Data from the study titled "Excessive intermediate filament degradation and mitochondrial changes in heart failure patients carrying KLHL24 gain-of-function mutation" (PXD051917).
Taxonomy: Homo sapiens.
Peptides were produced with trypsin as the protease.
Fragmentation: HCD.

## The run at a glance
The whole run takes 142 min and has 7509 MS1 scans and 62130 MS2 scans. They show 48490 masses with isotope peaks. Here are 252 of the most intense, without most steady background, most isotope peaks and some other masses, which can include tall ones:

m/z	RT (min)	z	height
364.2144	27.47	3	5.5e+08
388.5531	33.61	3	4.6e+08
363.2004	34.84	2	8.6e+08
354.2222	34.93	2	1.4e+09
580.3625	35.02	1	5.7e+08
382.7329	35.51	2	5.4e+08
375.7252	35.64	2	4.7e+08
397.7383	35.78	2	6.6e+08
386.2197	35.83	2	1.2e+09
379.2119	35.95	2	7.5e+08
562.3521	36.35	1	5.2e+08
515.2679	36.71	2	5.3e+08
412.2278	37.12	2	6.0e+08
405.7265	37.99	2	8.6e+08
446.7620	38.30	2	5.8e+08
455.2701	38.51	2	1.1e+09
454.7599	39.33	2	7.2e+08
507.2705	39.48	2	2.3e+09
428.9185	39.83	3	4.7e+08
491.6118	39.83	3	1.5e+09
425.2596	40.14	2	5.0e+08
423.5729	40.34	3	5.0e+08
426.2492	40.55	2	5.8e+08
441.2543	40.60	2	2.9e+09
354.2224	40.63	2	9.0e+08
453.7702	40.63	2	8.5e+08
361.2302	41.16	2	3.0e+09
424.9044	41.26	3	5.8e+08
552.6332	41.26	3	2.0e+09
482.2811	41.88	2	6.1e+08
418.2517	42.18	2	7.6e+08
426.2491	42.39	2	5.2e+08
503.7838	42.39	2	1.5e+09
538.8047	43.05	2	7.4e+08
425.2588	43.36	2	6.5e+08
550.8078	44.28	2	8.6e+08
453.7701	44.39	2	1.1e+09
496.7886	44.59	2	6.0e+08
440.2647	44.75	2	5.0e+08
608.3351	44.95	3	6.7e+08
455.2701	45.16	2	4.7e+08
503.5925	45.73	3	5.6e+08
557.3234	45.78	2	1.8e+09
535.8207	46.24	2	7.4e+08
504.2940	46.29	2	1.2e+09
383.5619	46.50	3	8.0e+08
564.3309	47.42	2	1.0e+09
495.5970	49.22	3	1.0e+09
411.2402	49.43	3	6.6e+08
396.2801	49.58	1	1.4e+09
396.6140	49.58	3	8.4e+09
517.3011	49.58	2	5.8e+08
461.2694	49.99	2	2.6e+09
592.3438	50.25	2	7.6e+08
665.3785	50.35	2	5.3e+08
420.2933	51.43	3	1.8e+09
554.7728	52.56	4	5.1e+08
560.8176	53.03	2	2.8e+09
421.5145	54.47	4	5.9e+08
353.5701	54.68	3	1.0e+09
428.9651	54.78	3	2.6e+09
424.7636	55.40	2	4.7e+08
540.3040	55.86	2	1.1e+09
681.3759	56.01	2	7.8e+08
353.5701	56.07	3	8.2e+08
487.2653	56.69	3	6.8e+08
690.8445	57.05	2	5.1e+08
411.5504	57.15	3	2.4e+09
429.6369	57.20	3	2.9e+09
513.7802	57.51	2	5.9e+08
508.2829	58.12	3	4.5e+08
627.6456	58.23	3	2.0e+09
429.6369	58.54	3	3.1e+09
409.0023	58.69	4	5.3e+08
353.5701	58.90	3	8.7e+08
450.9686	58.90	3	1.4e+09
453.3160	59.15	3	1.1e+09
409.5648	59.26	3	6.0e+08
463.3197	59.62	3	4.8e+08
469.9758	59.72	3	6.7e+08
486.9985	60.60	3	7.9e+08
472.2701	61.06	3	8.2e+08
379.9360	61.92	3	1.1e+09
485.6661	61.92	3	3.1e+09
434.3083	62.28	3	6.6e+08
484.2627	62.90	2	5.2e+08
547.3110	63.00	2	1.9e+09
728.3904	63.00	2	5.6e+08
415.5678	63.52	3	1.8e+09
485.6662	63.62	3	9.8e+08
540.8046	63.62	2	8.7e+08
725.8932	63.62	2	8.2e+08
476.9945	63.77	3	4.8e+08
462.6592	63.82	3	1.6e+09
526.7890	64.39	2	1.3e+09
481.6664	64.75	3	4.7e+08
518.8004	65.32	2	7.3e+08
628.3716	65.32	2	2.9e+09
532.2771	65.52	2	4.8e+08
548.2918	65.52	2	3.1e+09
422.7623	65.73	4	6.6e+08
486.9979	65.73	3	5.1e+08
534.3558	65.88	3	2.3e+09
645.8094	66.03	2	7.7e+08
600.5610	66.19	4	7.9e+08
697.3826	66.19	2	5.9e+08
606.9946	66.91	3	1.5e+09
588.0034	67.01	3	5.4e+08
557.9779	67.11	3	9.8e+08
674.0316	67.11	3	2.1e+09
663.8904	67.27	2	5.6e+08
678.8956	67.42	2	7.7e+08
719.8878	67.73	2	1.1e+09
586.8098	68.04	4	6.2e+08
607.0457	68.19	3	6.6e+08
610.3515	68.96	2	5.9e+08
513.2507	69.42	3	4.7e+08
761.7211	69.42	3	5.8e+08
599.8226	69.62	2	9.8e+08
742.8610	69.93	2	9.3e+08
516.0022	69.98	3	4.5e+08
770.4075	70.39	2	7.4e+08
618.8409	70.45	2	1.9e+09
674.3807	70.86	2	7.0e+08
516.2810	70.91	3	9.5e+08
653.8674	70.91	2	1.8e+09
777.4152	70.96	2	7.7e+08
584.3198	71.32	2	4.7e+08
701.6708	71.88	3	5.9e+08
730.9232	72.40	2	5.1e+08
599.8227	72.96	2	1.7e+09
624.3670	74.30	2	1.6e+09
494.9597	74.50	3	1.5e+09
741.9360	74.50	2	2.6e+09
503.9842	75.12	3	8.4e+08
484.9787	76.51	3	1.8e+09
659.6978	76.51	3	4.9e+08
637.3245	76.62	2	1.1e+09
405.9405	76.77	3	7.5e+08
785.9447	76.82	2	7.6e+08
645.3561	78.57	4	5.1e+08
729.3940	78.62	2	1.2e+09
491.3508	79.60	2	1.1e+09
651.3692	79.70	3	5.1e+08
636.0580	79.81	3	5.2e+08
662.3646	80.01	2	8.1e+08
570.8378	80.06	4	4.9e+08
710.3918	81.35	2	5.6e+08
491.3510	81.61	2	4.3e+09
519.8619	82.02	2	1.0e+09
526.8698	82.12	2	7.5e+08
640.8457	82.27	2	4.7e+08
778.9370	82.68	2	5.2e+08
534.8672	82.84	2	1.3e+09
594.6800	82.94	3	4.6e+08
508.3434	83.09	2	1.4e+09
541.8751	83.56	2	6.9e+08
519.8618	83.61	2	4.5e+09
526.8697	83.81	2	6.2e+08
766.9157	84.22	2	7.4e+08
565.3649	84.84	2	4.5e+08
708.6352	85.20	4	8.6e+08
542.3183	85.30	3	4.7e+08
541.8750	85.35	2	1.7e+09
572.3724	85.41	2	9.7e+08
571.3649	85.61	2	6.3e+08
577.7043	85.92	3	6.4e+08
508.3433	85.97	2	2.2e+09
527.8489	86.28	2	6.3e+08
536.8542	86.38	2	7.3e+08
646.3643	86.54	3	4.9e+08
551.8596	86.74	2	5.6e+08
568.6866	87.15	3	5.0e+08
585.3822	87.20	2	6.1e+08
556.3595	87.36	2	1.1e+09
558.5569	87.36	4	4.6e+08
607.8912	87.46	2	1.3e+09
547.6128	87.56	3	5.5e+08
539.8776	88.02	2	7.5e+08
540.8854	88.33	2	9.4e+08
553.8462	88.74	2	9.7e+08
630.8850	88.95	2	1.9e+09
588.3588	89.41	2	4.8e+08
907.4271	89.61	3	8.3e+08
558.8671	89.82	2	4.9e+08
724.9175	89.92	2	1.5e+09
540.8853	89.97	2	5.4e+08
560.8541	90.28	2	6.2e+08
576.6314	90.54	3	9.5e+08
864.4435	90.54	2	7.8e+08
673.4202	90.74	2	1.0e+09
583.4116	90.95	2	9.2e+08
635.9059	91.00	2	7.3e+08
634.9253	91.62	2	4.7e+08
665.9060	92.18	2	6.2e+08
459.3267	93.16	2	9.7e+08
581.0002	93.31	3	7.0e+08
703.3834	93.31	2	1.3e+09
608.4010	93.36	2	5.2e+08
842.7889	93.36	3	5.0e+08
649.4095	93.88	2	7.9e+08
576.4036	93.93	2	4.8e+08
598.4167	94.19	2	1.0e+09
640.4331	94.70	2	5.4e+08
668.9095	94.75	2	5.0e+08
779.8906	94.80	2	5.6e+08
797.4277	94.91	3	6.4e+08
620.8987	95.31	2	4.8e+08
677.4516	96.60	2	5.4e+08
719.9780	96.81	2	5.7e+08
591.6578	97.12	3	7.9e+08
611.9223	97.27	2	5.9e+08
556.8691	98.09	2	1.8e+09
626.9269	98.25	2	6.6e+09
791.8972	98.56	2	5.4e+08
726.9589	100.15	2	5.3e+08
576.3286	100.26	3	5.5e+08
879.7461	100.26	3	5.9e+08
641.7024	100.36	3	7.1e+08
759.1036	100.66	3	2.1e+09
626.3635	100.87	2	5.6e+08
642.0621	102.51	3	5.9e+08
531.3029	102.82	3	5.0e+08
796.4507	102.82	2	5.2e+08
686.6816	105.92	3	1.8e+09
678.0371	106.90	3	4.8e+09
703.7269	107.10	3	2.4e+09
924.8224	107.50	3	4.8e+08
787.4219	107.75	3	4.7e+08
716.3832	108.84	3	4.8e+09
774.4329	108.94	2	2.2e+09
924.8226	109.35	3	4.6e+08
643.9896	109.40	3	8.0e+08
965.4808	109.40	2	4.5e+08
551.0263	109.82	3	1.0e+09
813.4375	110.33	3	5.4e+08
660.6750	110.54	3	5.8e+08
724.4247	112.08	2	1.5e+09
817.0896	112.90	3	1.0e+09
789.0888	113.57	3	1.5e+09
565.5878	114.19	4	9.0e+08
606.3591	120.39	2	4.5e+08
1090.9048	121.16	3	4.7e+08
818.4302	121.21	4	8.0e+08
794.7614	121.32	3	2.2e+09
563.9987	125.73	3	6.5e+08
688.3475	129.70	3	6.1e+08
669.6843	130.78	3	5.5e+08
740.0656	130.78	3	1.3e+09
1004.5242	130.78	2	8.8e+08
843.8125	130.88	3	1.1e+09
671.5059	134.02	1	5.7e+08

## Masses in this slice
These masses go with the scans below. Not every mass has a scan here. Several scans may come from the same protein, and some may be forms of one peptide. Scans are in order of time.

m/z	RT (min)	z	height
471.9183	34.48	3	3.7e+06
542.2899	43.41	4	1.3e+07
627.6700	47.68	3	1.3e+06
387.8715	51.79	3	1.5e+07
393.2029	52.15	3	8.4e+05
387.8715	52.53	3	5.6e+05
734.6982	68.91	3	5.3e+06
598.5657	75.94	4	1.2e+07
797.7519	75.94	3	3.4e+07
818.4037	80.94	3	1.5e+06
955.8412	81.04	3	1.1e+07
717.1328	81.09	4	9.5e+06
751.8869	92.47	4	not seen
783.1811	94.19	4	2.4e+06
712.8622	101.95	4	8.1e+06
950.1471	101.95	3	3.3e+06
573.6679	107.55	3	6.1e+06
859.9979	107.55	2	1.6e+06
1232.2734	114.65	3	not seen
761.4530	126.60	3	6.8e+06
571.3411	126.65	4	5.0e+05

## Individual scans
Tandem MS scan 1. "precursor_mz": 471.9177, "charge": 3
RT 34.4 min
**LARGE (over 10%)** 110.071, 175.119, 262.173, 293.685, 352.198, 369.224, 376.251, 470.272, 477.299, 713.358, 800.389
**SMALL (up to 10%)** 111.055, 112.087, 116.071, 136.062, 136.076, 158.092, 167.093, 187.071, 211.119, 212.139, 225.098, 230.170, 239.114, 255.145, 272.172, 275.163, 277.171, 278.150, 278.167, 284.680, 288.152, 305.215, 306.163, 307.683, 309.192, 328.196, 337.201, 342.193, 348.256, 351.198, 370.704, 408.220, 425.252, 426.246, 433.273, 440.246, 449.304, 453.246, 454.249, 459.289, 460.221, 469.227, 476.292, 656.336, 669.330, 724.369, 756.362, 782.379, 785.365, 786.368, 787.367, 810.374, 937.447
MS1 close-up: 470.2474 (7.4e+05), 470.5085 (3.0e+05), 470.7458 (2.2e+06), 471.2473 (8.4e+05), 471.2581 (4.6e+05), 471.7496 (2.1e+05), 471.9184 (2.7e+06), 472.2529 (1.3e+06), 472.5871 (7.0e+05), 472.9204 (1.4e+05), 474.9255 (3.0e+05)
Leading candidate: (tmtpro)-ATHSGGETPPR
Conf.: 0.99
Lower-ranked matches: none
Marked peaks: 175.119 y1+, 272.172 y2+, 369.224 y3+, 470.272 y4+, 656.336 y6+, 713.358 y7+, 800.389 y8+, 937.447 y9+, 469.227 y9++, 376.251 b1+, 477.299 b2+, 307.683 b3++, 351.198 b4++, 408.220 b6++, 158.092 y1-NH3+, 255.145 y2-NH3+, 352.198 y3-NH3+, 453.246 y4-NH3+, 782.379 y8-H2O+, 460.221 y9-H2O++, 459.289 b2-H2O+, 342.193 b4-H2O++, 370.704 b5-H2O++, 348.256 a1+, 449.304 a2+, 187.071 int. GE, 211.119 int. TH-CO, 225.098 int. HS, 239.114 int. TH, 110.071 immonium H, 112.087 immonium R-NH3, 305.215 whole tag

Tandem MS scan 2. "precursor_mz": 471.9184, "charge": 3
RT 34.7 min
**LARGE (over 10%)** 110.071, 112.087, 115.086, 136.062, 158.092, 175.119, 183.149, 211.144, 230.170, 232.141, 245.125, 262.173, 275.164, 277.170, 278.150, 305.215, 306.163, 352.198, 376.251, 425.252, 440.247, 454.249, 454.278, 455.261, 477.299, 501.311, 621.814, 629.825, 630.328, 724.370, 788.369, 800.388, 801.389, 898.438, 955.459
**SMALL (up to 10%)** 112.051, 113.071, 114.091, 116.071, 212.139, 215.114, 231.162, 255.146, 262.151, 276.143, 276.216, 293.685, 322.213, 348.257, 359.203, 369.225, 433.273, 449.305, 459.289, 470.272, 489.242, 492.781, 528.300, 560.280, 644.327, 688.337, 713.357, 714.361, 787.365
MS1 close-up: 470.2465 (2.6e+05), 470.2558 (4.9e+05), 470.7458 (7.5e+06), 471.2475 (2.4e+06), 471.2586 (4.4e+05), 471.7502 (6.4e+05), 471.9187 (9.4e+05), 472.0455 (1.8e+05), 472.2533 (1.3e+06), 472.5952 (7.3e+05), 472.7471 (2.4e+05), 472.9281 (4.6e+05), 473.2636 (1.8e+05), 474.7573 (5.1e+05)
The same precursor as scan 1 and at about the same time. The peaks in common include scan 1's b1+, b2+, y1+, y3+, y4+, y7+ and y8+.
Leading candidate: (tmtpro)-ATHSGGETPPR
Conf.: 0.99
Lower-ranked matches: none
Marked peaks: 175.119 y1+, 369.225 y3+, 470.272 y4+, 713.357 y7+, 800.388 y8+, 376.251 b1+, 477.299 b2+, 158.092 y1-NH3+, 255.146 y2-NH3+, 352.198 y3-NH3+, 459.289 b2-H2O+, 348.257 a1+, 449.305 a2+, 110.071 immonium H, 112.087 immonium R-NH3, 305.215 whole tag

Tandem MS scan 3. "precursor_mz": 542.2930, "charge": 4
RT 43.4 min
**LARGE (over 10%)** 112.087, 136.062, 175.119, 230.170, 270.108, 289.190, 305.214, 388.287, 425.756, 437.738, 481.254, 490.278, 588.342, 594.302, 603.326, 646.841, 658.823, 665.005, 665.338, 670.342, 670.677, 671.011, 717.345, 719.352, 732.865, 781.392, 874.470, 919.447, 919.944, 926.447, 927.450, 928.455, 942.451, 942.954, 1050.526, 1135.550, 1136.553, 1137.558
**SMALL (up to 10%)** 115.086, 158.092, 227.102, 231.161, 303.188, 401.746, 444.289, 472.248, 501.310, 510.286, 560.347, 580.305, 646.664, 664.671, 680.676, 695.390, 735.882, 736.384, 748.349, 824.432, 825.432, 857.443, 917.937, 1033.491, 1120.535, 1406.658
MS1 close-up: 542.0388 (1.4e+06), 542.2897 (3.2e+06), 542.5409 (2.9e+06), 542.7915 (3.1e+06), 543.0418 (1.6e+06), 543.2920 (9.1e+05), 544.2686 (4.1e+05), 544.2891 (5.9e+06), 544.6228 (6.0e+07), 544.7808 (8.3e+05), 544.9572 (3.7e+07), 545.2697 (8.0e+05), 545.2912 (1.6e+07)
Leading candidate: (tmtpro)-RGSPGDSPEENK(tmtpro)ER
Conf.: 0.90
Lower-ranked matches: none
Marked peaks: 175.119 y1+, 425.756 y4++, 490.278 y5++, 603.326 y7++, 646.841 y8++, 732.865 y10++, 781.392 y11++, 231.161 b1++, 303.188 b3++, 874.470 b6+, 437.738 b6++, 481.254 b7++, 594.302 b9++, 658.823 b10++, 158.092 y1-NH3+, 501.310 b2-NH3+, 588.342 b3-NH3+, 857.443 b6-NH3+, 472.248 b7-H2O++, 270.108 int. PGD, 112.087 immonium R-NH3, 305.214 whole tag

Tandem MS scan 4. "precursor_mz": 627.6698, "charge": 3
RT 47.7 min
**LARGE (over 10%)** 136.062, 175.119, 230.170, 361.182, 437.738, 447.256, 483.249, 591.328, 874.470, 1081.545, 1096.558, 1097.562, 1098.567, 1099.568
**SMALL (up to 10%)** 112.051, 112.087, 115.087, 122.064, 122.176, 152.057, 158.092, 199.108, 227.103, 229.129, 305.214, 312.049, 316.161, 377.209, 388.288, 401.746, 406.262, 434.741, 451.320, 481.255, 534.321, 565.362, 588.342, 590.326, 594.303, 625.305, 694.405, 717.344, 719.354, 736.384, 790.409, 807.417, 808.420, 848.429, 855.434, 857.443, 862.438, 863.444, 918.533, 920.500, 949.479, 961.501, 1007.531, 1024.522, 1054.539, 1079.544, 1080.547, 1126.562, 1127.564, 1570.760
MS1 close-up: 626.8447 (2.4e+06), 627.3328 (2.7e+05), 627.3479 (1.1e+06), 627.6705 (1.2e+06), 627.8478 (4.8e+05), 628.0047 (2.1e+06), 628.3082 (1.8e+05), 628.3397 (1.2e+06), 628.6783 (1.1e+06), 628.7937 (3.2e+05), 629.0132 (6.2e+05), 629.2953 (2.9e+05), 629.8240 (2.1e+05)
Compared with scan 3, this peptide measures about 285.16 Da lighter. Recurring here: that scan's b6+, b6++, b7++ and b9++.
Leading candidate: (tmtpro)-RGSPGDSPEENK(tmtpro)
Conf.: 0.90
Lower-ranked matches: none
Marked peaks: 451.320 y1+, 565.362 y2+, 694.405 y3+, 920.500 y5+, 1007.531 y6+, 874.470 b6+, 437.738 b6++, 961.501 b7+, 481.255 b7++, 594.303 b9++, 588.342 b3-NH3+, 857.443 b6-NH3+, 112.087 immonium R-NH3, 305.214 whole tag

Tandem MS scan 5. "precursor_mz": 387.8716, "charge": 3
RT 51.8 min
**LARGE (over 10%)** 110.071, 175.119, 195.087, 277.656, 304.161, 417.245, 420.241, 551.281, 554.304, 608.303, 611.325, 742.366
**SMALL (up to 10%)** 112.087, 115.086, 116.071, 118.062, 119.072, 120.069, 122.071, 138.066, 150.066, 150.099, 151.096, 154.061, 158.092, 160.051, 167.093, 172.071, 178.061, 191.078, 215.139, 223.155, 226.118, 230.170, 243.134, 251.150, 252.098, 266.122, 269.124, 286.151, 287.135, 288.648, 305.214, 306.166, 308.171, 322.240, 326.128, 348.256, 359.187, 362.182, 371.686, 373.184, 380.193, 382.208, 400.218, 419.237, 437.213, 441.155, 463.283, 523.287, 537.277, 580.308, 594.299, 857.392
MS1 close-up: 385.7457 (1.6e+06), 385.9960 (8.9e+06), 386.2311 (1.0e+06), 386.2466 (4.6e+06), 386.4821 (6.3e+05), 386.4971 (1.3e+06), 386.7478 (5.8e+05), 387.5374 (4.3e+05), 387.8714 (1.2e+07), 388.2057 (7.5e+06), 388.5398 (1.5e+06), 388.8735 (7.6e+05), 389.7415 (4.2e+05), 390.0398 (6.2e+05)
Leading candidate: (tmtpro)-DMGHLER
Conf.: 0.99
Lower-ranked matches: none
Marked peaks: 175.119 y1+, 304.161 y2+, 417.245 y3+, 554.304 y4+, 277.656 y4++, 611.325 y5+, 306.166 y5++, 742.366 y6+, 371.686 y6++, 420.241 b1+, 551.281 b2+, 608.303 b3+, 373.184 b4++, 158.092 y1-NH3+, 286.151 y2-H2O+, 287.135 y2-NH3+, 400.218 y3-NH3+, 537.277 y4-NH3+, 594.299 y5-NH3+, 523.287 a2+, 580.308 a3+, 167.093 int. GH-CO, 195.087 int. GH, 215.139 int. LE-CO, 223.155 int. HL-CO, 243.134 int. LE, 251.150 int. HL, 308.171 int. GHL, 326.128 int. MGH, 362.182 int. HLE-H2O, 380.193 int. HLE, 437.213 int. GHLE, 110.071 immonium H, 112.087 immonium R-NH3, 305.214 whole tag

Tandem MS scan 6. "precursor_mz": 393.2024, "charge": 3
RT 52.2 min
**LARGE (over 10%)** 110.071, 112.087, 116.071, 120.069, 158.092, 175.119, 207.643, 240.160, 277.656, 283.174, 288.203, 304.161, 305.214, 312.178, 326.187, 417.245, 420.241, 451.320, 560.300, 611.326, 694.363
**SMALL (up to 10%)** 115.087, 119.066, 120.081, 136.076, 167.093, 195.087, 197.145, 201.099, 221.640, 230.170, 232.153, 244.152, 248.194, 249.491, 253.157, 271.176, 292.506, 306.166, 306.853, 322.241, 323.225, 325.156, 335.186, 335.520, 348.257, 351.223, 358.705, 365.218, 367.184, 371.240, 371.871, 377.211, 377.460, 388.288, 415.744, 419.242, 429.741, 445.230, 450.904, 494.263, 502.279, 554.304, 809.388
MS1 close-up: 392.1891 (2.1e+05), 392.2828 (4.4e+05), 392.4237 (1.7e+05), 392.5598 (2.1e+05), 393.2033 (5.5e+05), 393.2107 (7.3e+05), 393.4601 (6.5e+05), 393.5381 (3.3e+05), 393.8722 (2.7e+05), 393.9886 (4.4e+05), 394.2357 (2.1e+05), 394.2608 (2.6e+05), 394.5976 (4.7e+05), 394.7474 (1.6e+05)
Against scan 5, the neutral mass is about 15.99 Da heavier. Recurring here: scan 5's b1+, y1+, y2+, y3+, y4+, y4++, y5+ and y5++.
Leading candidate: (tmtpro)-DM(ox)GHLER
Conf.: 0.99
Lower-ranked matches: none
Marked peaks: 175.119 y1+, 304.161 y2+, 417.245 y3+, 554.304 y4+, 277.656 y4++, 611.326 y5+, 306.166 y5++, 420.241 b1+, 158.092 y1-NH3+, 694.363 y6-CH4SO+, 560.300 b3-CH4SO+, 371.871 p-CH4SO+++, 167.093 int. GH-CO, 195.087 int. GH, 110.071 immonium H, 112.087 immonium R-NH3, 305.214 whole tag

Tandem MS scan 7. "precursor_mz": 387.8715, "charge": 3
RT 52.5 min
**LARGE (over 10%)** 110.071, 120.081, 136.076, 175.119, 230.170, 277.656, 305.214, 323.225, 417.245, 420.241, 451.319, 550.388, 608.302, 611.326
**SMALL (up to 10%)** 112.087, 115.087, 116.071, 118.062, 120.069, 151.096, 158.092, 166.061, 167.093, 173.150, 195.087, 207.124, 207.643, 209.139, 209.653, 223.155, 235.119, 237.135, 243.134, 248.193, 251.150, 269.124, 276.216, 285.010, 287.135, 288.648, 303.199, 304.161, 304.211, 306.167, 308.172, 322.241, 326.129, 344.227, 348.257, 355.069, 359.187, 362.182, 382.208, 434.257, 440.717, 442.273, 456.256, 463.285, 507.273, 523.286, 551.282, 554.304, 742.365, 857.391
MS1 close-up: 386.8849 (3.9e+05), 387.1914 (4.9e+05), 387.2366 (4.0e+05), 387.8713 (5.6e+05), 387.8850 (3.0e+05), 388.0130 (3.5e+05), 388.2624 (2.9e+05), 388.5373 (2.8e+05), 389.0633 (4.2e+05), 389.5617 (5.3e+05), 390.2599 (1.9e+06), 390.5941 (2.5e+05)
The same precursor as scan 5. The peaks in common include scan 5's y1+, y2+, y3+, y4+, y4++, y5+, y5++ and y6+.
Leading candidate: (tmtpro)-DMGHLER
Conf.: 0.99
Lower-ranked matches: none
Marked peaks: 175.119 y1+, 304.161 y2+, 417.245 y3+, 554.304 y4+, 277.656 y4++, 611.326 y5+, 306.167 y5++, 742.365 y6+, 420.241 b1+, 551.282 b2+, 608.302 b3+, 158.092 y1-NH3+, 287.135 y2-NH3+, 523.286 a2+, 167.093 int. GH-CO, 195.087 int. GH, 223.155 int. HL-CO, 243.134 int. LE, 251.150 int. HL, 308.172 int. GHL, 326.129 int. MGH, 110.071 immonium H, 112.087 immonium R-NH3, 305.214 whole tag

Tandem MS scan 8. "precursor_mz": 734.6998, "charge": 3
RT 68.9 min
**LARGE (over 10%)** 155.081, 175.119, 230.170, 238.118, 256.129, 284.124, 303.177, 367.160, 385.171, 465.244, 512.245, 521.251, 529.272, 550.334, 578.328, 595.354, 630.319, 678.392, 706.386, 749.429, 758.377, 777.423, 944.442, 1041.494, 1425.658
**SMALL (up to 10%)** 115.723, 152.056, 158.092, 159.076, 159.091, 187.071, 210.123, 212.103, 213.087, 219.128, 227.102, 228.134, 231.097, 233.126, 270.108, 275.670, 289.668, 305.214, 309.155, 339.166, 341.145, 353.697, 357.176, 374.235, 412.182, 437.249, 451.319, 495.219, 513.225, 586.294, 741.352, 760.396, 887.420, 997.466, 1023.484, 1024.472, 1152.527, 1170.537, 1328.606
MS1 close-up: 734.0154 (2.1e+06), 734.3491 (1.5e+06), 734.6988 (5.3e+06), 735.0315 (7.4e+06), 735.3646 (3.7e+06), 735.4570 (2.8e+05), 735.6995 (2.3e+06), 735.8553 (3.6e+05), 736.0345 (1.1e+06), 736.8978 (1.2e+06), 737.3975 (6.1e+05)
Leading candidate: (tmtpro)-C(cam)LQAPGTEPGEQTPEGAR
Conf.: 0.99
Lower-ranked matches: none
Marked peaks: 175.119 y1+, 303.177 y3+, 529.272 y5+, 630.319 y6+, 758.377 y7+, 887.420 y8+, 944.442 y9+, 1041.494 y10+, 521.251 y10++, 1170.537 y11+, 1328.606 y13+, 1425.658 y14+, 465.244 b1+, 578.328 b2+, 706.386 b3+, 777.423 b4+, 158.092 y1-NH3+, 512.245 y5-NH3+, 741.352 y7-NH3+, 1023.484 y10-H2O+, 1024.472 y10-NH3+, 1152.527 y11-H2O+, 760.396 b4-NH3+, 437.249 a1+, 550.334 a2+, 678.392 a3+, 749.429 a4+, 155.081 int. PG, 159.076 int. GT, 187.071 int. GE, 213.087 int. TE-H2O, 227.102 int. EP, 231.097 int. TE, 238.118 int. PGT-H2O, 256.129 int. PGT, 284.124 int. EPG, 385.171 int. PGTE, 412.182 int. PGEQ, 513.225 int. PGEQT, 305.214 whole tag

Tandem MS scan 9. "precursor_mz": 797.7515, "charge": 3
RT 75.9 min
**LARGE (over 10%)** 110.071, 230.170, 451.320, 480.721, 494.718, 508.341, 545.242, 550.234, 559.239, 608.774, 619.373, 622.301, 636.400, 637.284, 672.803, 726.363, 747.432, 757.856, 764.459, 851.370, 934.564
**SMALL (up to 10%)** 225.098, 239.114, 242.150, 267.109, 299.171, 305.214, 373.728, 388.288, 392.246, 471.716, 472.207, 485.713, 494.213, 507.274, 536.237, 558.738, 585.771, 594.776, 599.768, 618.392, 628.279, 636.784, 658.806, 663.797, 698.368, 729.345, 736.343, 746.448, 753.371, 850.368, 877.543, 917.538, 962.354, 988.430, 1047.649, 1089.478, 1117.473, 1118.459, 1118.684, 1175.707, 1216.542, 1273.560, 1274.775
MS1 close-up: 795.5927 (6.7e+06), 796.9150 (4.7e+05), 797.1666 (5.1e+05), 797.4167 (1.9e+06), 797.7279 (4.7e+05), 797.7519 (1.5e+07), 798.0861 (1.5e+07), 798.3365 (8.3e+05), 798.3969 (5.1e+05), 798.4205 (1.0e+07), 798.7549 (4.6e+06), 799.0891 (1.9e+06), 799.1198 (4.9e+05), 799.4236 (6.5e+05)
Leading candidate: (tmtpro)-SDDNDHEVGALGLQQGK(tmtpro)
Conf.: 0.99
Lower-ranked matches: none
Marked peaks: 451.320 y1+, 508.341 y2+, 636.400 y3+, 764.459 y4+, 877.543 y5+, 934.564 y6+, 1047.649 y7+, 1118.684 y8+, 1175.707 y9+, 1274.775 y10+, 392.246 b1+, 507.274 b2+, 622.301 b3+, 736.343 b4+, 851.370 b5+, 988.430 b6+, 494.718 b6++, 1117.473 b7+, 559.239 b7++, 1216.542 b8+, 608.774 b8++, 1273.560 b9+, 637.284 b9++, 672.803 b10++, 729.345 b11++, 757.856 b12++, 618.392 y3-H2O+, 619.373 y3-NH3+, 746.448 y4-H2O+, 747.432 y4-NH3+, 917.538 y6-NH3+, 485.713 b6-H2O++, 550.234 b7-H2O++, 599.768 b8-H2O++, 628.279 b9-H2O++, 663.797 b10-H2O++, 1089.478 a7+, 239.114 int. HE-CO, 242.150 int. LQ, 267.109 int. HE, 299.171 int. GLQ, 110.071 immonium H, 305.214 whole tag

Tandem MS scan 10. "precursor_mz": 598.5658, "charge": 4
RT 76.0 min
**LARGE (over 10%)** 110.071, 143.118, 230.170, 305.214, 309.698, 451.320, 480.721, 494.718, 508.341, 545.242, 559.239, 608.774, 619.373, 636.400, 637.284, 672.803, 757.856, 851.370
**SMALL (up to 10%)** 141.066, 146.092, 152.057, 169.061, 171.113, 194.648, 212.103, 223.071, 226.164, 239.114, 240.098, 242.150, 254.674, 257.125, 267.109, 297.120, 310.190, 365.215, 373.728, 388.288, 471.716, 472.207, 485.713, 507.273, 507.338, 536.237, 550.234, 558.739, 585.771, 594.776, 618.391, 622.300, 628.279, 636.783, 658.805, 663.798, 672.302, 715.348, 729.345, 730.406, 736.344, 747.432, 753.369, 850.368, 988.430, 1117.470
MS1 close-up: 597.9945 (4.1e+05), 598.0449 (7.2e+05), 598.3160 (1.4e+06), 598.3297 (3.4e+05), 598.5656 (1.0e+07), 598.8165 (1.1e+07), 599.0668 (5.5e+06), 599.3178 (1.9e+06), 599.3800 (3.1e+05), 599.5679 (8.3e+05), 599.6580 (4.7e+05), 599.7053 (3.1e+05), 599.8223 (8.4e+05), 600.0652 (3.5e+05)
Same neutral mass as scan 9, in a different charge state and at about the same time. Shared peaks include scan 9's b8++, b9++, b10++, b11++, b12++, y1+, y2+ and y3+.
Leading candidate: (tmtpro)-SDDNDHEVGALGLQQGK(tmtpro)
Conf.: 0.99
Lower-ranked matches: none
Marked peaks: 451.320 y1+, 226.164 y1++, 508.341 y2+, 254.674 y2++, 636.400 y3+, 507.273 b2+, 622.300 b3+, 736.344 b4+, 851.370 b5+, 988.430 b6+, 494.718 b6++, 1117.470 b7+, 559.239 b7++, 608.774 b8++, 637.284 b9++, 672.803 b10++, 729.345 b11++, 757.856 b12++, 618.391 y3-H2O+, 619.373 y3-NH3+, 310.190 y3-NH3++, 747.432 y4-NH3+, 485.713 b6-H2O++, 550.234 b7-H2O++, 628.279 b9-H2O++, 663.798 b10-H2O++, 143.118 int. LG-CO, 171.113 int. LG, 239.114 int. HE-CO, 242.150 int. LQ, 257.125 int. QQ, 267.109 int. HE, 110.071 immonium H, 305.214 whole tag

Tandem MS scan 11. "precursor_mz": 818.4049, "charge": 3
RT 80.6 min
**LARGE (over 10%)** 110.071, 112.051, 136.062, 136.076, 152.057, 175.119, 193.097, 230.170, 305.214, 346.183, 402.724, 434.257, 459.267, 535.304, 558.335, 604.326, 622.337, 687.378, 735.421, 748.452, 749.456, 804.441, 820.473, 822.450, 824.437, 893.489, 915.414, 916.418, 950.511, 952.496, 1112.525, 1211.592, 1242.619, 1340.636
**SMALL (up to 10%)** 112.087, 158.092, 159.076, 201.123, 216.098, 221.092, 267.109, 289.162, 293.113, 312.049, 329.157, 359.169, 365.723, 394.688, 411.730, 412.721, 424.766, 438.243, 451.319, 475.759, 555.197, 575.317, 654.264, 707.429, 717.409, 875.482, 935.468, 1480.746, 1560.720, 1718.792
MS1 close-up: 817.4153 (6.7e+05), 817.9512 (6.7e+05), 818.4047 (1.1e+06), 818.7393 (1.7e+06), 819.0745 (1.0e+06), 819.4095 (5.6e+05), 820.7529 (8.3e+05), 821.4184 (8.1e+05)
Leading candidate: (tmtpro)-ETSISAGYEVC(cam)QHEVLGGGR
Conf.: 0.99
Lower-ranked matches: none
Marked peaks: 175.119 y1+, 289.162 y3+, 346.183 y4+, 459.267 y5+, 558.335 y6+, 687.378 y7+, 824.437 y8+, 412.721 y8++, 952.496 y9+, 1112.525 y10+, 1211.592 y11+, 1340.636 y12+, 1560.720 y14+, 1718.792 y16+, 434.257 b1+, 535.304 b2+, 622.337 b3+, 735.421 b4+, 822.450 b5+, 893.489 b6+, 950.511 b7+, 1242.619 b9+, 158.092 y1-NH3+, 329.157 y4-NH3+, 935.468 y9-NH3+, 604.326 b3-H2O+, 717.409 b4-H2O+, 804.441 b5-H2O+, 875.482 b6-H2O+, 707.429 a4+, 159.076 int. SA, 193.097 int. GY-CO, 201.123 int. SI, 216.098 int. SAG, 221.092 int. GY, 267.109 int. HE, 293.113 int. YE, 555.197 int. C(cam)QHE, 110.071 immonium H, 112.087 immonium R-NH3, 136.076 immonium Y, 305.214 whole tag

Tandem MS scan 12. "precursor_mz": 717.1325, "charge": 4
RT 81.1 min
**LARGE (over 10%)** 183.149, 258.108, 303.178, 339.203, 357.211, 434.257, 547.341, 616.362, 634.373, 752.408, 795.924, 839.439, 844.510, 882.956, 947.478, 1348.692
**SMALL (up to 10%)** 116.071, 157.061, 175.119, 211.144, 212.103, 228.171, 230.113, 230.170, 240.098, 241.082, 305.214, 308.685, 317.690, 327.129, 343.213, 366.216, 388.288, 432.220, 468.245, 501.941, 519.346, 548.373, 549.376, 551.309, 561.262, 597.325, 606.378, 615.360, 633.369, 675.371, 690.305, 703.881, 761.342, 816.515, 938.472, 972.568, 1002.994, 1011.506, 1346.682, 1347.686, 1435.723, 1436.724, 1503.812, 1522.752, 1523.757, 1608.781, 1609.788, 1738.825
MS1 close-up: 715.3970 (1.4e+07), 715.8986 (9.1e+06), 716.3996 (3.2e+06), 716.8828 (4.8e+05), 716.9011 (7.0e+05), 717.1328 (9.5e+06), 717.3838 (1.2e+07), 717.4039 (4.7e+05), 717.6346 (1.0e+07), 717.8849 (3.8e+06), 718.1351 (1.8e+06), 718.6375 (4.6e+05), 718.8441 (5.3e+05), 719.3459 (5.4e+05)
Leading candidate: (tmtpro)-ELSPLQESSSPGGVK(tmtpro)AEEEQR
Conf.: 0.99
Lower-ranked matches: none
Marked peaks: 175.119 y1+, 303.178 y2+, 432.220 y3+, 561.262 y4+, 690.305 y5+, 761.342 y6+, 597.325 y7++, 675.371 y9++, 703.881 y10++, 1503.812 y11+, 752.408 y11++, 501.941 y11+++, 795.924 y12++, 839.439 y13++, 882.956 y14++, 947.478 y15++, 1011.506 y16++, 434.257 b1+, 547.341 b2+, 634.373 b3+, 844.510 b5+, 972.568 b6+, 938.472 y15-H2O++, 1002.994 y16-NH3++, 616.362 b3-H2O+, 519.346 a2+, 606.378 a3+, 816.515 a5+, 183.149 int. PL-CO, 211.144 int. PL, 212.103 int. PGG, 230.113 int. QE-CO, 240.098 int. QE-H2O, 258.108 int. QE, 339.203 int. PLQ, 468.245 int. PLQE, 305.214 whole tag

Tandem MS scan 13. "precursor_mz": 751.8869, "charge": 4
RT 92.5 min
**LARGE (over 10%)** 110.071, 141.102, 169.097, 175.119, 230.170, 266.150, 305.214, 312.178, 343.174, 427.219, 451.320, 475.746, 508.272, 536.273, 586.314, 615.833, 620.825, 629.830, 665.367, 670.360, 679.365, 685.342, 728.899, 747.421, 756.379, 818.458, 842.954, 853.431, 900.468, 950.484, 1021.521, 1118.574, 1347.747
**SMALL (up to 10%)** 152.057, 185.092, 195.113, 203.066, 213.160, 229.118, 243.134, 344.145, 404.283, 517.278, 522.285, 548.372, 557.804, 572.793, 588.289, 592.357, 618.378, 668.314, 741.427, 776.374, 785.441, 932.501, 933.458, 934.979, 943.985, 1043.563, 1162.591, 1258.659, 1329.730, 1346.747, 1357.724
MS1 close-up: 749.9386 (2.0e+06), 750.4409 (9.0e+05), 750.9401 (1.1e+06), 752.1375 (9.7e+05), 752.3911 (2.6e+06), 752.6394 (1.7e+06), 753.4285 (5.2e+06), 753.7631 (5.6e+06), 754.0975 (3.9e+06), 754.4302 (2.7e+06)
Leading candidate: (tmtpro)-RMPPGAEAGSVVLDDSPAPPAPFEHR
Conf.: 0.99
Lower-ranked matches: none
Marked peaks: 175.119 y1+, 312.178 y2+, 588.289 y4+, 685.342 y5+, 343.174 y5++, 229.118 y5+++, 756.379 y6+, 853.431 y7+, 427.219 y7++, 950.484 y8+, 475.746 y8++, 1021.521 y9+, 1118.574 y10+, 592.357 b2+, 1043.563 b7+, 522.285 b7++, 557.804 b8++, 586.314 b9++, 1258.659 b10+, 629.830 b10++, 1357.724 b11+, 679.365 b11++, 728.899 b12++, 785.441 b13++, 842.954 b14++, 900.468 b15++, 943.985 b16++, 668.314 y5-NH3+, 933.458 y8-NH3+, 620.825 b10-H2O++, 670.360 b11-H2O++, 934.979 b16-H2O++, 1329.730 a11+, 141.102 int. PA-CO, 169.097 int. PA, 185.092 int. SP, 195.113 int. PP, 203.066 int. DS, 213.160 int. VL, 266.150 int. PAP, 344.145 int. LDD, 110.071 immonium H, 305.214 whole tag

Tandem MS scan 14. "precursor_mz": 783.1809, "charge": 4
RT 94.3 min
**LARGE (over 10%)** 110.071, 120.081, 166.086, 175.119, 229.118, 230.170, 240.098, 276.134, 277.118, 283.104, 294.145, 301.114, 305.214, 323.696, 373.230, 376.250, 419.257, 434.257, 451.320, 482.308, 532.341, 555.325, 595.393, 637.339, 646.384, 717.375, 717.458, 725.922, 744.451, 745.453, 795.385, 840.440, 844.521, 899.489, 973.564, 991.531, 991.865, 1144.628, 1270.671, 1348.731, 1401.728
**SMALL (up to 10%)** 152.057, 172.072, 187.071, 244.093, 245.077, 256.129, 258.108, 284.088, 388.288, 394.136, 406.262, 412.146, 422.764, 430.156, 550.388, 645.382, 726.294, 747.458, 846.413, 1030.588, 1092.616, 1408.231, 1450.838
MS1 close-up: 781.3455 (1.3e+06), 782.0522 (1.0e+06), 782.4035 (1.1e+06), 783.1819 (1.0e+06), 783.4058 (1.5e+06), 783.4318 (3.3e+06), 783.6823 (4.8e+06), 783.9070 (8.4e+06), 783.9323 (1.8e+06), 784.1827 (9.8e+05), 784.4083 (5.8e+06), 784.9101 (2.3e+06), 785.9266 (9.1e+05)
Leading candidate: (tmtpro)-EPGEESQK(tmtpro)ADVLEGTAERLPPIR
Conf.: 0.90
Lower-ranked matches: none
Marked peaks: 175.119 y1+, 482.308 y4+, 595.393 y5+, 376.250 y6++, 555.325 y10++, 1450.838 y13+, 725.922 y13++, 1348.731 y22++, 899.489 y22+++, 434.257 b1+, 717.375 b4+, 846.413 b5+, 840.440 b10++, 1092.616 y10-NH3+, 406.262 a1+, 305.214 whole tag

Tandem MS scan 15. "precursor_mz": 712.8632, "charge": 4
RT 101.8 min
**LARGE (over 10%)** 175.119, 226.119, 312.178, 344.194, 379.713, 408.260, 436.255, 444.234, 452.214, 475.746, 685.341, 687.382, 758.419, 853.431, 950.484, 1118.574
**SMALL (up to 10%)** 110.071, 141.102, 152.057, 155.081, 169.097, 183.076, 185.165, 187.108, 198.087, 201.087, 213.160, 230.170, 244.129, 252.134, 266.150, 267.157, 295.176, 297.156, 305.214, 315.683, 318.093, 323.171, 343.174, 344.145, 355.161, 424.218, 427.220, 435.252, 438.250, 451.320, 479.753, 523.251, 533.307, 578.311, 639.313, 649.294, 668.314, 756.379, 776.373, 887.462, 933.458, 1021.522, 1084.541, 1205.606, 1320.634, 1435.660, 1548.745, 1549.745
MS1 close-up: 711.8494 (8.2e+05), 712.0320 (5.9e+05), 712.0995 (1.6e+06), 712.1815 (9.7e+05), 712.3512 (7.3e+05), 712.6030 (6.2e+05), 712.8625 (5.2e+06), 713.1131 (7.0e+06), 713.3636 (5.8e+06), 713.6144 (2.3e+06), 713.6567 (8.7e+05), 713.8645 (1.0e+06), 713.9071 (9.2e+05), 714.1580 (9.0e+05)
Against scan 13, the neutral mass is about 156.09 Da lighter. Recurring here: scan 13's y5++, y6+, y7+, y7++, y8+, y8++, y9+ and y10+. Moved by the same mass: scan 13's b2+ to 436.255 (b1+ here), b7+ to 887.462 (b6+ here).
Leading candidate: (tmtpro)-MPPGAEAGSVVLDDSPAPPAPFEHR
Conf.: 0.99
Lower-ranked matches: none
Marked peaks: 175.119 y1+, 312.178 y2+, 685.341 y5+, 343.174 y5++, 756.379 y6+, 853.431 y7+, 427.220 y7++, 950.484 y8+, 475.746 y8++, 1021.522 y9+, 1118.574 y10+, 1205.606 y11+, 1320.634 y12+, 1435.660 y13+, 1548.745 y14+, 436.255 b1+, 533.307 b2+, 687.382 b4+, 758.419 b5+, 887.462 b6+, 668.314 y5-NH3+, 933.458 y8-NH3+, 1084.541 b9-H2O+, 408.260 a1+, 141.102 int. PA-CO, 155.081 int. PG, 169.097 int. PA, 183.076 int. AE-H2O, 185.165 int. VL-CO, 187.108 int. SV, 201.087 int. AE, 213.160 int. VL, 226.119 int. PGA, 244.129 int. GSV, 252.134 int. PPG, 266.150 int. PAP, 318.093 int. DDS, 323.171 int. PPGA, 344.145 int. LDD, 355.161 int. PGAE, 452.214 int. PPGAE, 523.251 int. PPGAEA, 639.313 int. PPAPFE, 110.071 immonium H, 305.214 whole tag, 1549.745 y14+ M+1

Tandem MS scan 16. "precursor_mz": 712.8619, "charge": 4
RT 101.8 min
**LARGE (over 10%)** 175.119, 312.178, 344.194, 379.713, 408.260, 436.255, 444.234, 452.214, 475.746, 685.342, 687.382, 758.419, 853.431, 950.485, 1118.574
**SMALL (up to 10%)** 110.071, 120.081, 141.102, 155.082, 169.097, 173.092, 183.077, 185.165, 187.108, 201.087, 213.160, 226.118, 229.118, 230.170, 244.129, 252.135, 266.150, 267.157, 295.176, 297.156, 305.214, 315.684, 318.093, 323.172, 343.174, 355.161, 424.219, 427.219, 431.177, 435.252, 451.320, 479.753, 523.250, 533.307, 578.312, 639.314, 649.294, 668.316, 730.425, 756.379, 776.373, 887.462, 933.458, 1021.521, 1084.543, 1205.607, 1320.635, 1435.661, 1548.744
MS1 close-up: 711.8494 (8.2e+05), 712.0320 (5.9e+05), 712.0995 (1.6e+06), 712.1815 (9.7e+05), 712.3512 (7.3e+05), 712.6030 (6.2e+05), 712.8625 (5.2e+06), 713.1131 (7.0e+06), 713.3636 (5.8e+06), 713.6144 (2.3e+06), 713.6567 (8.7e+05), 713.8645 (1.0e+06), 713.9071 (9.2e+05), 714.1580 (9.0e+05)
Same precursor as scan 15 and at about the same time. The peaks in common include that scan's y8+, y8++, y9+, y10+, y11+, y12+, y13+ and y14+.
Leading candidate: (tmtpro)-MPPGAEAGSVVLDDSPAPPAPFEHR
Conf.: 0.99
Lower-ranked matches: none
Marked peaks: 175.119 y1+, 312.178 y2+, 685.342 y5+, 343.174 y5++, 229.118 y5+++, 756.379 y6+, 853.431 y7+, 427.219 y7++, 950.485 y8+, 475.746 y8++, 1021.521 y9+, 1118.574 y10+, 1205.607 y11+, 1320.635 y12+, 1435.661 y13+, 1548.744 y14+, 436.255 b1+, 533.307 b2+, 687.382 b4+, 758.419 b5+, 887.462 b6+, 668.316 y5-NH3+, 933.458 y8-NH3+, 1084.543 b9-H2O+, 408.260 a1+, 730.425 a5+, 141.102 int. PA-CO, 155.082 int. PG, 169.097 int. PA, 173.092 int. AE-CO, 183.077 int. AE-H2O, 185.165 int. VL-CO, 187.108 int. SV, 201.087 int. AE, 213.160 int. VL, 226.118 int. PGA, 244.129 int. GSV, 252.135 int. PPG, 266.150 int. PAP, 318.093 int. DDS, 323.172 int. PPGA, 355.161 int. PGAE, 431.177 int. LDDS, 452.214 int. PPGAE, 523.250 int. PPGAEA, 639.314 int. PPAPFE, 110.071 immonium H, 120.081 immonium F, 305.214 whole tag

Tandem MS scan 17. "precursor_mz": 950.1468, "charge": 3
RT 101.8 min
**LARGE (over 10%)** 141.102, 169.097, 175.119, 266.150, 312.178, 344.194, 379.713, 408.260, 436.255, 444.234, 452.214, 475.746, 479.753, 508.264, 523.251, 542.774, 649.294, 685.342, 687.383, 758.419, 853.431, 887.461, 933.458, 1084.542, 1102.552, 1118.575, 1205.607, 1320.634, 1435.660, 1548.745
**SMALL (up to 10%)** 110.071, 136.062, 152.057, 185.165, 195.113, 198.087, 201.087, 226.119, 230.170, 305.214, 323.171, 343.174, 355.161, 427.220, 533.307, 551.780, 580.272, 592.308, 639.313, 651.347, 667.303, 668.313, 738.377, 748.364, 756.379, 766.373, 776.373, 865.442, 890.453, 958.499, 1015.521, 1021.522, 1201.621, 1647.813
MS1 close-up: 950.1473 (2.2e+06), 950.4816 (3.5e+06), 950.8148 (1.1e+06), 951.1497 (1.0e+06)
Same neutral mass as scan 16, at another charge and at about the same time. Shared peaks include that scan's y7++, y8++, y9+, y10+, y11+, y12+, y13+ and y14+.
Leading candidate: (tmtpro)-MPPGAEAGSVVLDDSPAPPAPFEHR
Conf.: 0.99
Lower-ranked matches: none
Marked peaks: 175.119 y1+, 312.178 y2+, 685.342 y5+, 343.174 y5++, 756.379 y6+, 853.431 y7+, 427.220 y7++, 475.746 y8++, 1021.522 y9+, 1118.575 y10+, 1205.607 y11+, 1320.634 y12+, 1435.660 y13+, 1548.745 y14+, 1647.813 y15+, 436.255 b1+, 533.307 b2+, 687.383 b4+, 758.419 b5+, 887.461 b6+, 958.499 b7+, 1015.521 b8+, 1102.552 b9+, 1201.621 b10+, 668.313 y5-NH3+, 933.458 y8-NH3+, 1084.542 b9-H2O+, 408.260 a1+, 141.102 int. PA-CO, 169.097 int. PA, 195.113 int. PP, 201.087 int. AE, 226.119 int. PGA, 266.150 int. PAP, 323.171 int. PPGA, 355.161 int. PGAE, 452.214 int. PPGAE, 523.251 int. PPGAEA, 639.313 int. PPAPFE, 110.071 immonium H, 305.214 whole tag

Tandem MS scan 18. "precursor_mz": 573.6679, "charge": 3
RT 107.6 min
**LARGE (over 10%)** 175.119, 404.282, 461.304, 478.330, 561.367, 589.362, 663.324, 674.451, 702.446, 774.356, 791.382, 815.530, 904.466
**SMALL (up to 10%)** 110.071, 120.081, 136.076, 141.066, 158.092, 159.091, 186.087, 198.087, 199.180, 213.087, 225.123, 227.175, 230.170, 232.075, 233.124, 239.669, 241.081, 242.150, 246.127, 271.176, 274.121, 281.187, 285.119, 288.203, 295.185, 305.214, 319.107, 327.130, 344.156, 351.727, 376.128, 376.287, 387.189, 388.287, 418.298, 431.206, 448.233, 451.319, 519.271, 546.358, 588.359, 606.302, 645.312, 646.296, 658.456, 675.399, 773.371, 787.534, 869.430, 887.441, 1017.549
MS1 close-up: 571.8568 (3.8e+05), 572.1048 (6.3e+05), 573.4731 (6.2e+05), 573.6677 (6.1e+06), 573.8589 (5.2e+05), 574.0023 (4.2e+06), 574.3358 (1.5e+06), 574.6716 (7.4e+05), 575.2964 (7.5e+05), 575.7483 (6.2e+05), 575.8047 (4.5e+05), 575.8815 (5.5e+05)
Leading candidate: (tmtpro)-VGQLLLQGSAC(cam)IR
Conf.: 0.99
Lower-ranked matches: none
Marked peaks: 175.119 y1+, 288.203 y2+, 448.233 y3+, 519.271 y4+, 606.302 y5+, 663.324 y6+, 791.382 y7+, 904.466 y8+, 1017.549 y9+, 404.282 b1+, 461.304 b2+, 589.362 b3+, 702.446 b4+, 815.530 b5+, 158.092 y1-NH3+, 271.176 y2-NH3+, 431.206 y3-NH3+, 645.312 y6-H2O+, 646.296 y6-NH3+, 773.371 y7-H2O+, 774.356 y7-NH3+, 387.189 y7-H2O++, 887.441 y8-NH3+, 376.287 a1+, 561.367 a3+, 674.451 a4+, 787.534 a5+, 186.087 int. GQ, 199.180 int. LL-CO, 227.175 int. LL, 232.075 int. AC(cam), 242.150 int. QL, 246.127 int. C(cam)I-CO, 274.121 int. C(cam)I, 319.107 int. SAC(cam), 344.156 int. QGSA, 376.128 int. GSAC(cam), 305.214 whole tag

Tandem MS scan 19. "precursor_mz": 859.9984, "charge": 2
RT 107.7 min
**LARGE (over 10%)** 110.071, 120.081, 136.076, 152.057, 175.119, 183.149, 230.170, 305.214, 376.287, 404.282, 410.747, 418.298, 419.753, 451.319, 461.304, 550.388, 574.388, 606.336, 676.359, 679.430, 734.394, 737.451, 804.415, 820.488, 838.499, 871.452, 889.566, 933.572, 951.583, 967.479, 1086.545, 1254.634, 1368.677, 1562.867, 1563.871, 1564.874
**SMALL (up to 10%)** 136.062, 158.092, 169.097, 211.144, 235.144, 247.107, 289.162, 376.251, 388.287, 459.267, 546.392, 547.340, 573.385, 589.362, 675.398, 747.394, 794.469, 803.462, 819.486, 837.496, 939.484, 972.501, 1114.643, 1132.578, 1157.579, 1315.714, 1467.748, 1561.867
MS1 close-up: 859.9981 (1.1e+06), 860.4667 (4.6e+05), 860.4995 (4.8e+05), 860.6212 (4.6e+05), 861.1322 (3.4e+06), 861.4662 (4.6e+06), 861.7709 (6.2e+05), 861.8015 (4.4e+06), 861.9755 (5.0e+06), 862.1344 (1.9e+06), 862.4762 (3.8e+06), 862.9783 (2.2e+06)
The same neutral mass as scan 18, in a different charge state and at about the same time. The peaks in common include that scan's b1+, b2+, b3+ and y1+.
Leading candidate: (tmtpro)-VGQLLLQGSAC(cam)IR
Conf.: 0.90
Lower-ranked matches: none
Marked peaks: 175.119 y1+, 1315.714 y12+, 404.282 b1+, 461.304 b2+, 589.362 b3+, 158.092 y1-NH3+, 376.287 a1+, 305.214 whole tag

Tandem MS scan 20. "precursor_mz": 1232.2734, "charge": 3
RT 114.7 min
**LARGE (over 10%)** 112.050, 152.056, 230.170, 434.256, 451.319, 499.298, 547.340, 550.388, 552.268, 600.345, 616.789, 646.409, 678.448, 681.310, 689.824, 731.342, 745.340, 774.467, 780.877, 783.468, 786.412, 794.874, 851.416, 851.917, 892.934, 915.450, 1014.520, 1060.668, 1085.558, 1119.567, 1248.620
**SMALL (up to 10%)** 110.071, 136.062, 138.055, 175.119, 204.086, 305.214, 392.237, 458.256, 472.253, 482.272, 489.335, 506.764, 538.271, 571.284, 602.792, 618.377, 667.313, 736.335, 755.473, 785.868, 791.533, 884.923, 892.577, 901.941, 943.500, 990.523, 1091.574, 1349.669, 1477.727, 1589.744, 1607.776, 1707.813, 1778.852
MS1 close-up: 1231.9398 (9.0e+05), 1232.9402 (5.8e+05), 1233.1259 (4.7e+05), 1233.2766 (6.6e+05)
Leading candidate: (tmtpro)-EIVHC(cam)C(cam)EEQVLTLATEQTYAVEGETPINR picked at isotope +1
Conf.: 0.99
Lower-ranked matches: none
Marked peaks: 175.119 y1+, 499.298 y4+, 600.345 y5+, 786.412 y7+, 915.450 y8+, 1014.520 y9+, 1085.558 y10+, 1248.620 y11+, 1349.669 y12+, 1477.727 y13+, 1707.813 y15+, 1778.852 y16+, 434.256 b1+, 547.340 b2+, 646.409 b3+, 783.468 b4+, 392.237 b4++, 943.500 b5+, 472.253 b5++, 552.268 b6++, 616.789 b7++, 681.310 b8++, 745.340 b9++, 794.874 b10++, 851.416 b11++, 901.941 b12++, 482.272 y4-NH3+, 1589.744 y14-NH3+, 736.335 b9-H2O++, 785.868 b10-H2O++, 892.934 b12-H2O++, 755.473 a4+, 110.071 immonium H, 305.214 whole tag, 851.917 b11++ M+1

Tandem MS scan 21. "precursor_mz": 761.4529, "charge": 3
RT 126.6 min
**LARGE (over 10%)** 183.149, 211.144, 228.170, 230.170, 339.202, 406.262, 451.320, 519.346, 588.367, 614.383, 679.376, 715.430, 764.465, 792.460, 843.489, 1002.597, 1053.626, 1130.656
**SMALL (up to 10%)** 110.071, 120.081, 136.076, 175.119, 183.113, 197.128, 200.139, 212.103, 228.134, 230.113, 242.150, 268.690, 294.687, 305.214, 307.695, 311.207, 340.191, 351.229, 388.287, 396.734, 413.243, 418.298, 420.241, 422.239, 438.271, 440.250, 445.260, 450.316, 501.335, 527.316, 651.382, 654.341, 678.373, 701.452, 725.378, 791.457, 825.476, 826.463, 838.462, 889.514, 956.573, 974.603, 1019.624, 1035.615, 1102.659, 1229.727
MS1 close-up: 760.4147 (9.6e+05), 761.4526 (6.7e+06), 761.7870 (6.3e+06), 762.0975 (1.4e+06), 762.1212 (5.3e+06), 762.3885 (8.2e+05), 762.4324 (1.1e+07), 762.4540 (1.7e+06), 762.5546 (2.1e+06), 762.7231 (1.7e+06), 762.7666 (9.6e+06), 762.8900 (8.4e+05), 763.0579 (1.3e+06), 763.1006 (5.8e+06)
Leading candidate: (tmtpro)-TLC(cam)LPLQVPLQTYK(tmtpro)
Conf.: 0.99
Lower-ranked matches: none
Marked peaks: 451.320 y1+, 614.383 y2+, 307.695 y2++, 715.430 y3+, 843.489 y4+, 956.573 y5+, 1053.626 y6+, 527.316 y6++, 406.262 b1+, 519.346 b2+, 679.376 b3+, 792.460 b4+, 889.514 b5+, 1002.597 b6+, 1130.656 b7+, 1229.727 b8+, 825.476 y4-H2O+, 826.463 y4-NH3+, 413.243 y4-H2O++, 1035.615 y6-H2O+, 501.335 b2-H2O+, 651.382 a3+, 764.465 a4+, 974.603 a6+, 1102.659 a7+, 183.149 int. LP-CO, 197.128 int. VP, 200.139 int. QV-CO, 211.144 int. LP, 212.103 int. QT-H2O, 228.134 int. QV, 230.113 int. QT, 242.150 int. LQ, 339.202 int. PLQ, 438.271 int. PLQV, 440.250 int. PLQT, 136.076 immonium Y, 305.214 whole tag

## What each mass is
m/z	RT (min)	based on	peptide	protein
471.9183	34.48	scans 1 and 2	(tmtpro)-ATHSGGETPPR	MYLK3
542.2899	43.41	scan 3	(tmtpro)-RGSPGDSPEENK(tmtpro)ER	MYLK3
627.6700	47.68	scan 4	(tmtpro)-RGSPGDSPEENK(tmtpro)	MYLK3
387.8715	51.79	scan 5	(tmtpro)-DMGHLER	MYLK3
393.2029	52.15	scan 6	(tmtpro)-DM(ox)GHLER	MYLK3
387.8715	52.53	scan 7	(tmtpro)-DMGHLER	MYLK3
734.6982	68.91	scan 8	(tmtpro)-C(cam)LQAPGTEPGEQTPEGAR	MYLK3
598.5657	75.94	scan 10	(tmtpro)-SDDNDHEVGALGLQQGK(tmtpro)	MYLK3
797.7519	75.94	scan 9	(tmtpro)-SDDNDHEVGALGLQQGK(tmtpro)	MYLK3
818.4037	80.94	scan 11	(tmtpro)-ETSISAGYEVC(cam)QHEVLGGGR	MYLK3
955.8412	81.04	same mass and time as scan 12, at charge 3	(tmtpro)-ELSPLQESSSPGGVK(tmtpro)AEEEQR	MYLK3
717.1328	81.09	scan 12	(tmtpro)-ELSPLQESSSPGGVK(tmtpro)AEEEQR	MYLK3
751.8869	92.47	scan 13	(tmtpro)-RMPPGAEAGSVVLDDSPAPPAPFEHR	MYLK3
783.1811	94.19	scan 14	(tmtpro)-EPGEESQK(tmtpro)ADVLEGTAERLPPIR	MYLK3
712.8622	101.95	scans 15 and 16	(tmtpro)-MPPGAEAGSVVLDDSPAPPAPFEHR	MYLK3
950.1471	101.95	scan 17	(tmtpro)-MPPGAEAGSVVLDDSPAPPAPFEHR	MYLK3
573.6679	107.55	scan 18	(tmtpro)-VGQLLLQGSAC(cam)IR	POPDC2
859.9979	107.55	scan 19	(tmtpro)-VGQLLLQGSAC(cam)IR	POPDC2
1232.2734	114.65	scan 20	(tmtpro)-EIVHC(cam)C(cam)EEQVLTLATEQTYAVEGETPINR picked at isotope +1	POPDC2
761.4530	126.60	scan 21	(tmtpro)-TLC(cam)LPLQVPLQTYK(tmtpro)	POPDC2
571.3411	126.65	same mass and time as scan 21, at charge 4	(tmtpro)-TLC(cam)LPLQVPLQTYK(tmtpro)	POPDC2

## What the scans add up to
- Scans 1, 2, 3, 4, 5, 6, 7, 8, 9, 10, 11, 12, 13, 14, 15, 16 and 17: 11 peptides of Myosin light chain kinase 3 (MYLK3, Q32MK0). These scans cover residues 56-62, 150-163, 186-208, 324-334, 381-419, 433-449, 475-500 and 506-525 of its 819 residues.
- Scans 18, 19, 20 and 21: 3 peptides of Popeye domain-containing protein 2 (POPDC2, Q9HBU9). These scans cover residues 8-20 and 114-156 of its 364 residues.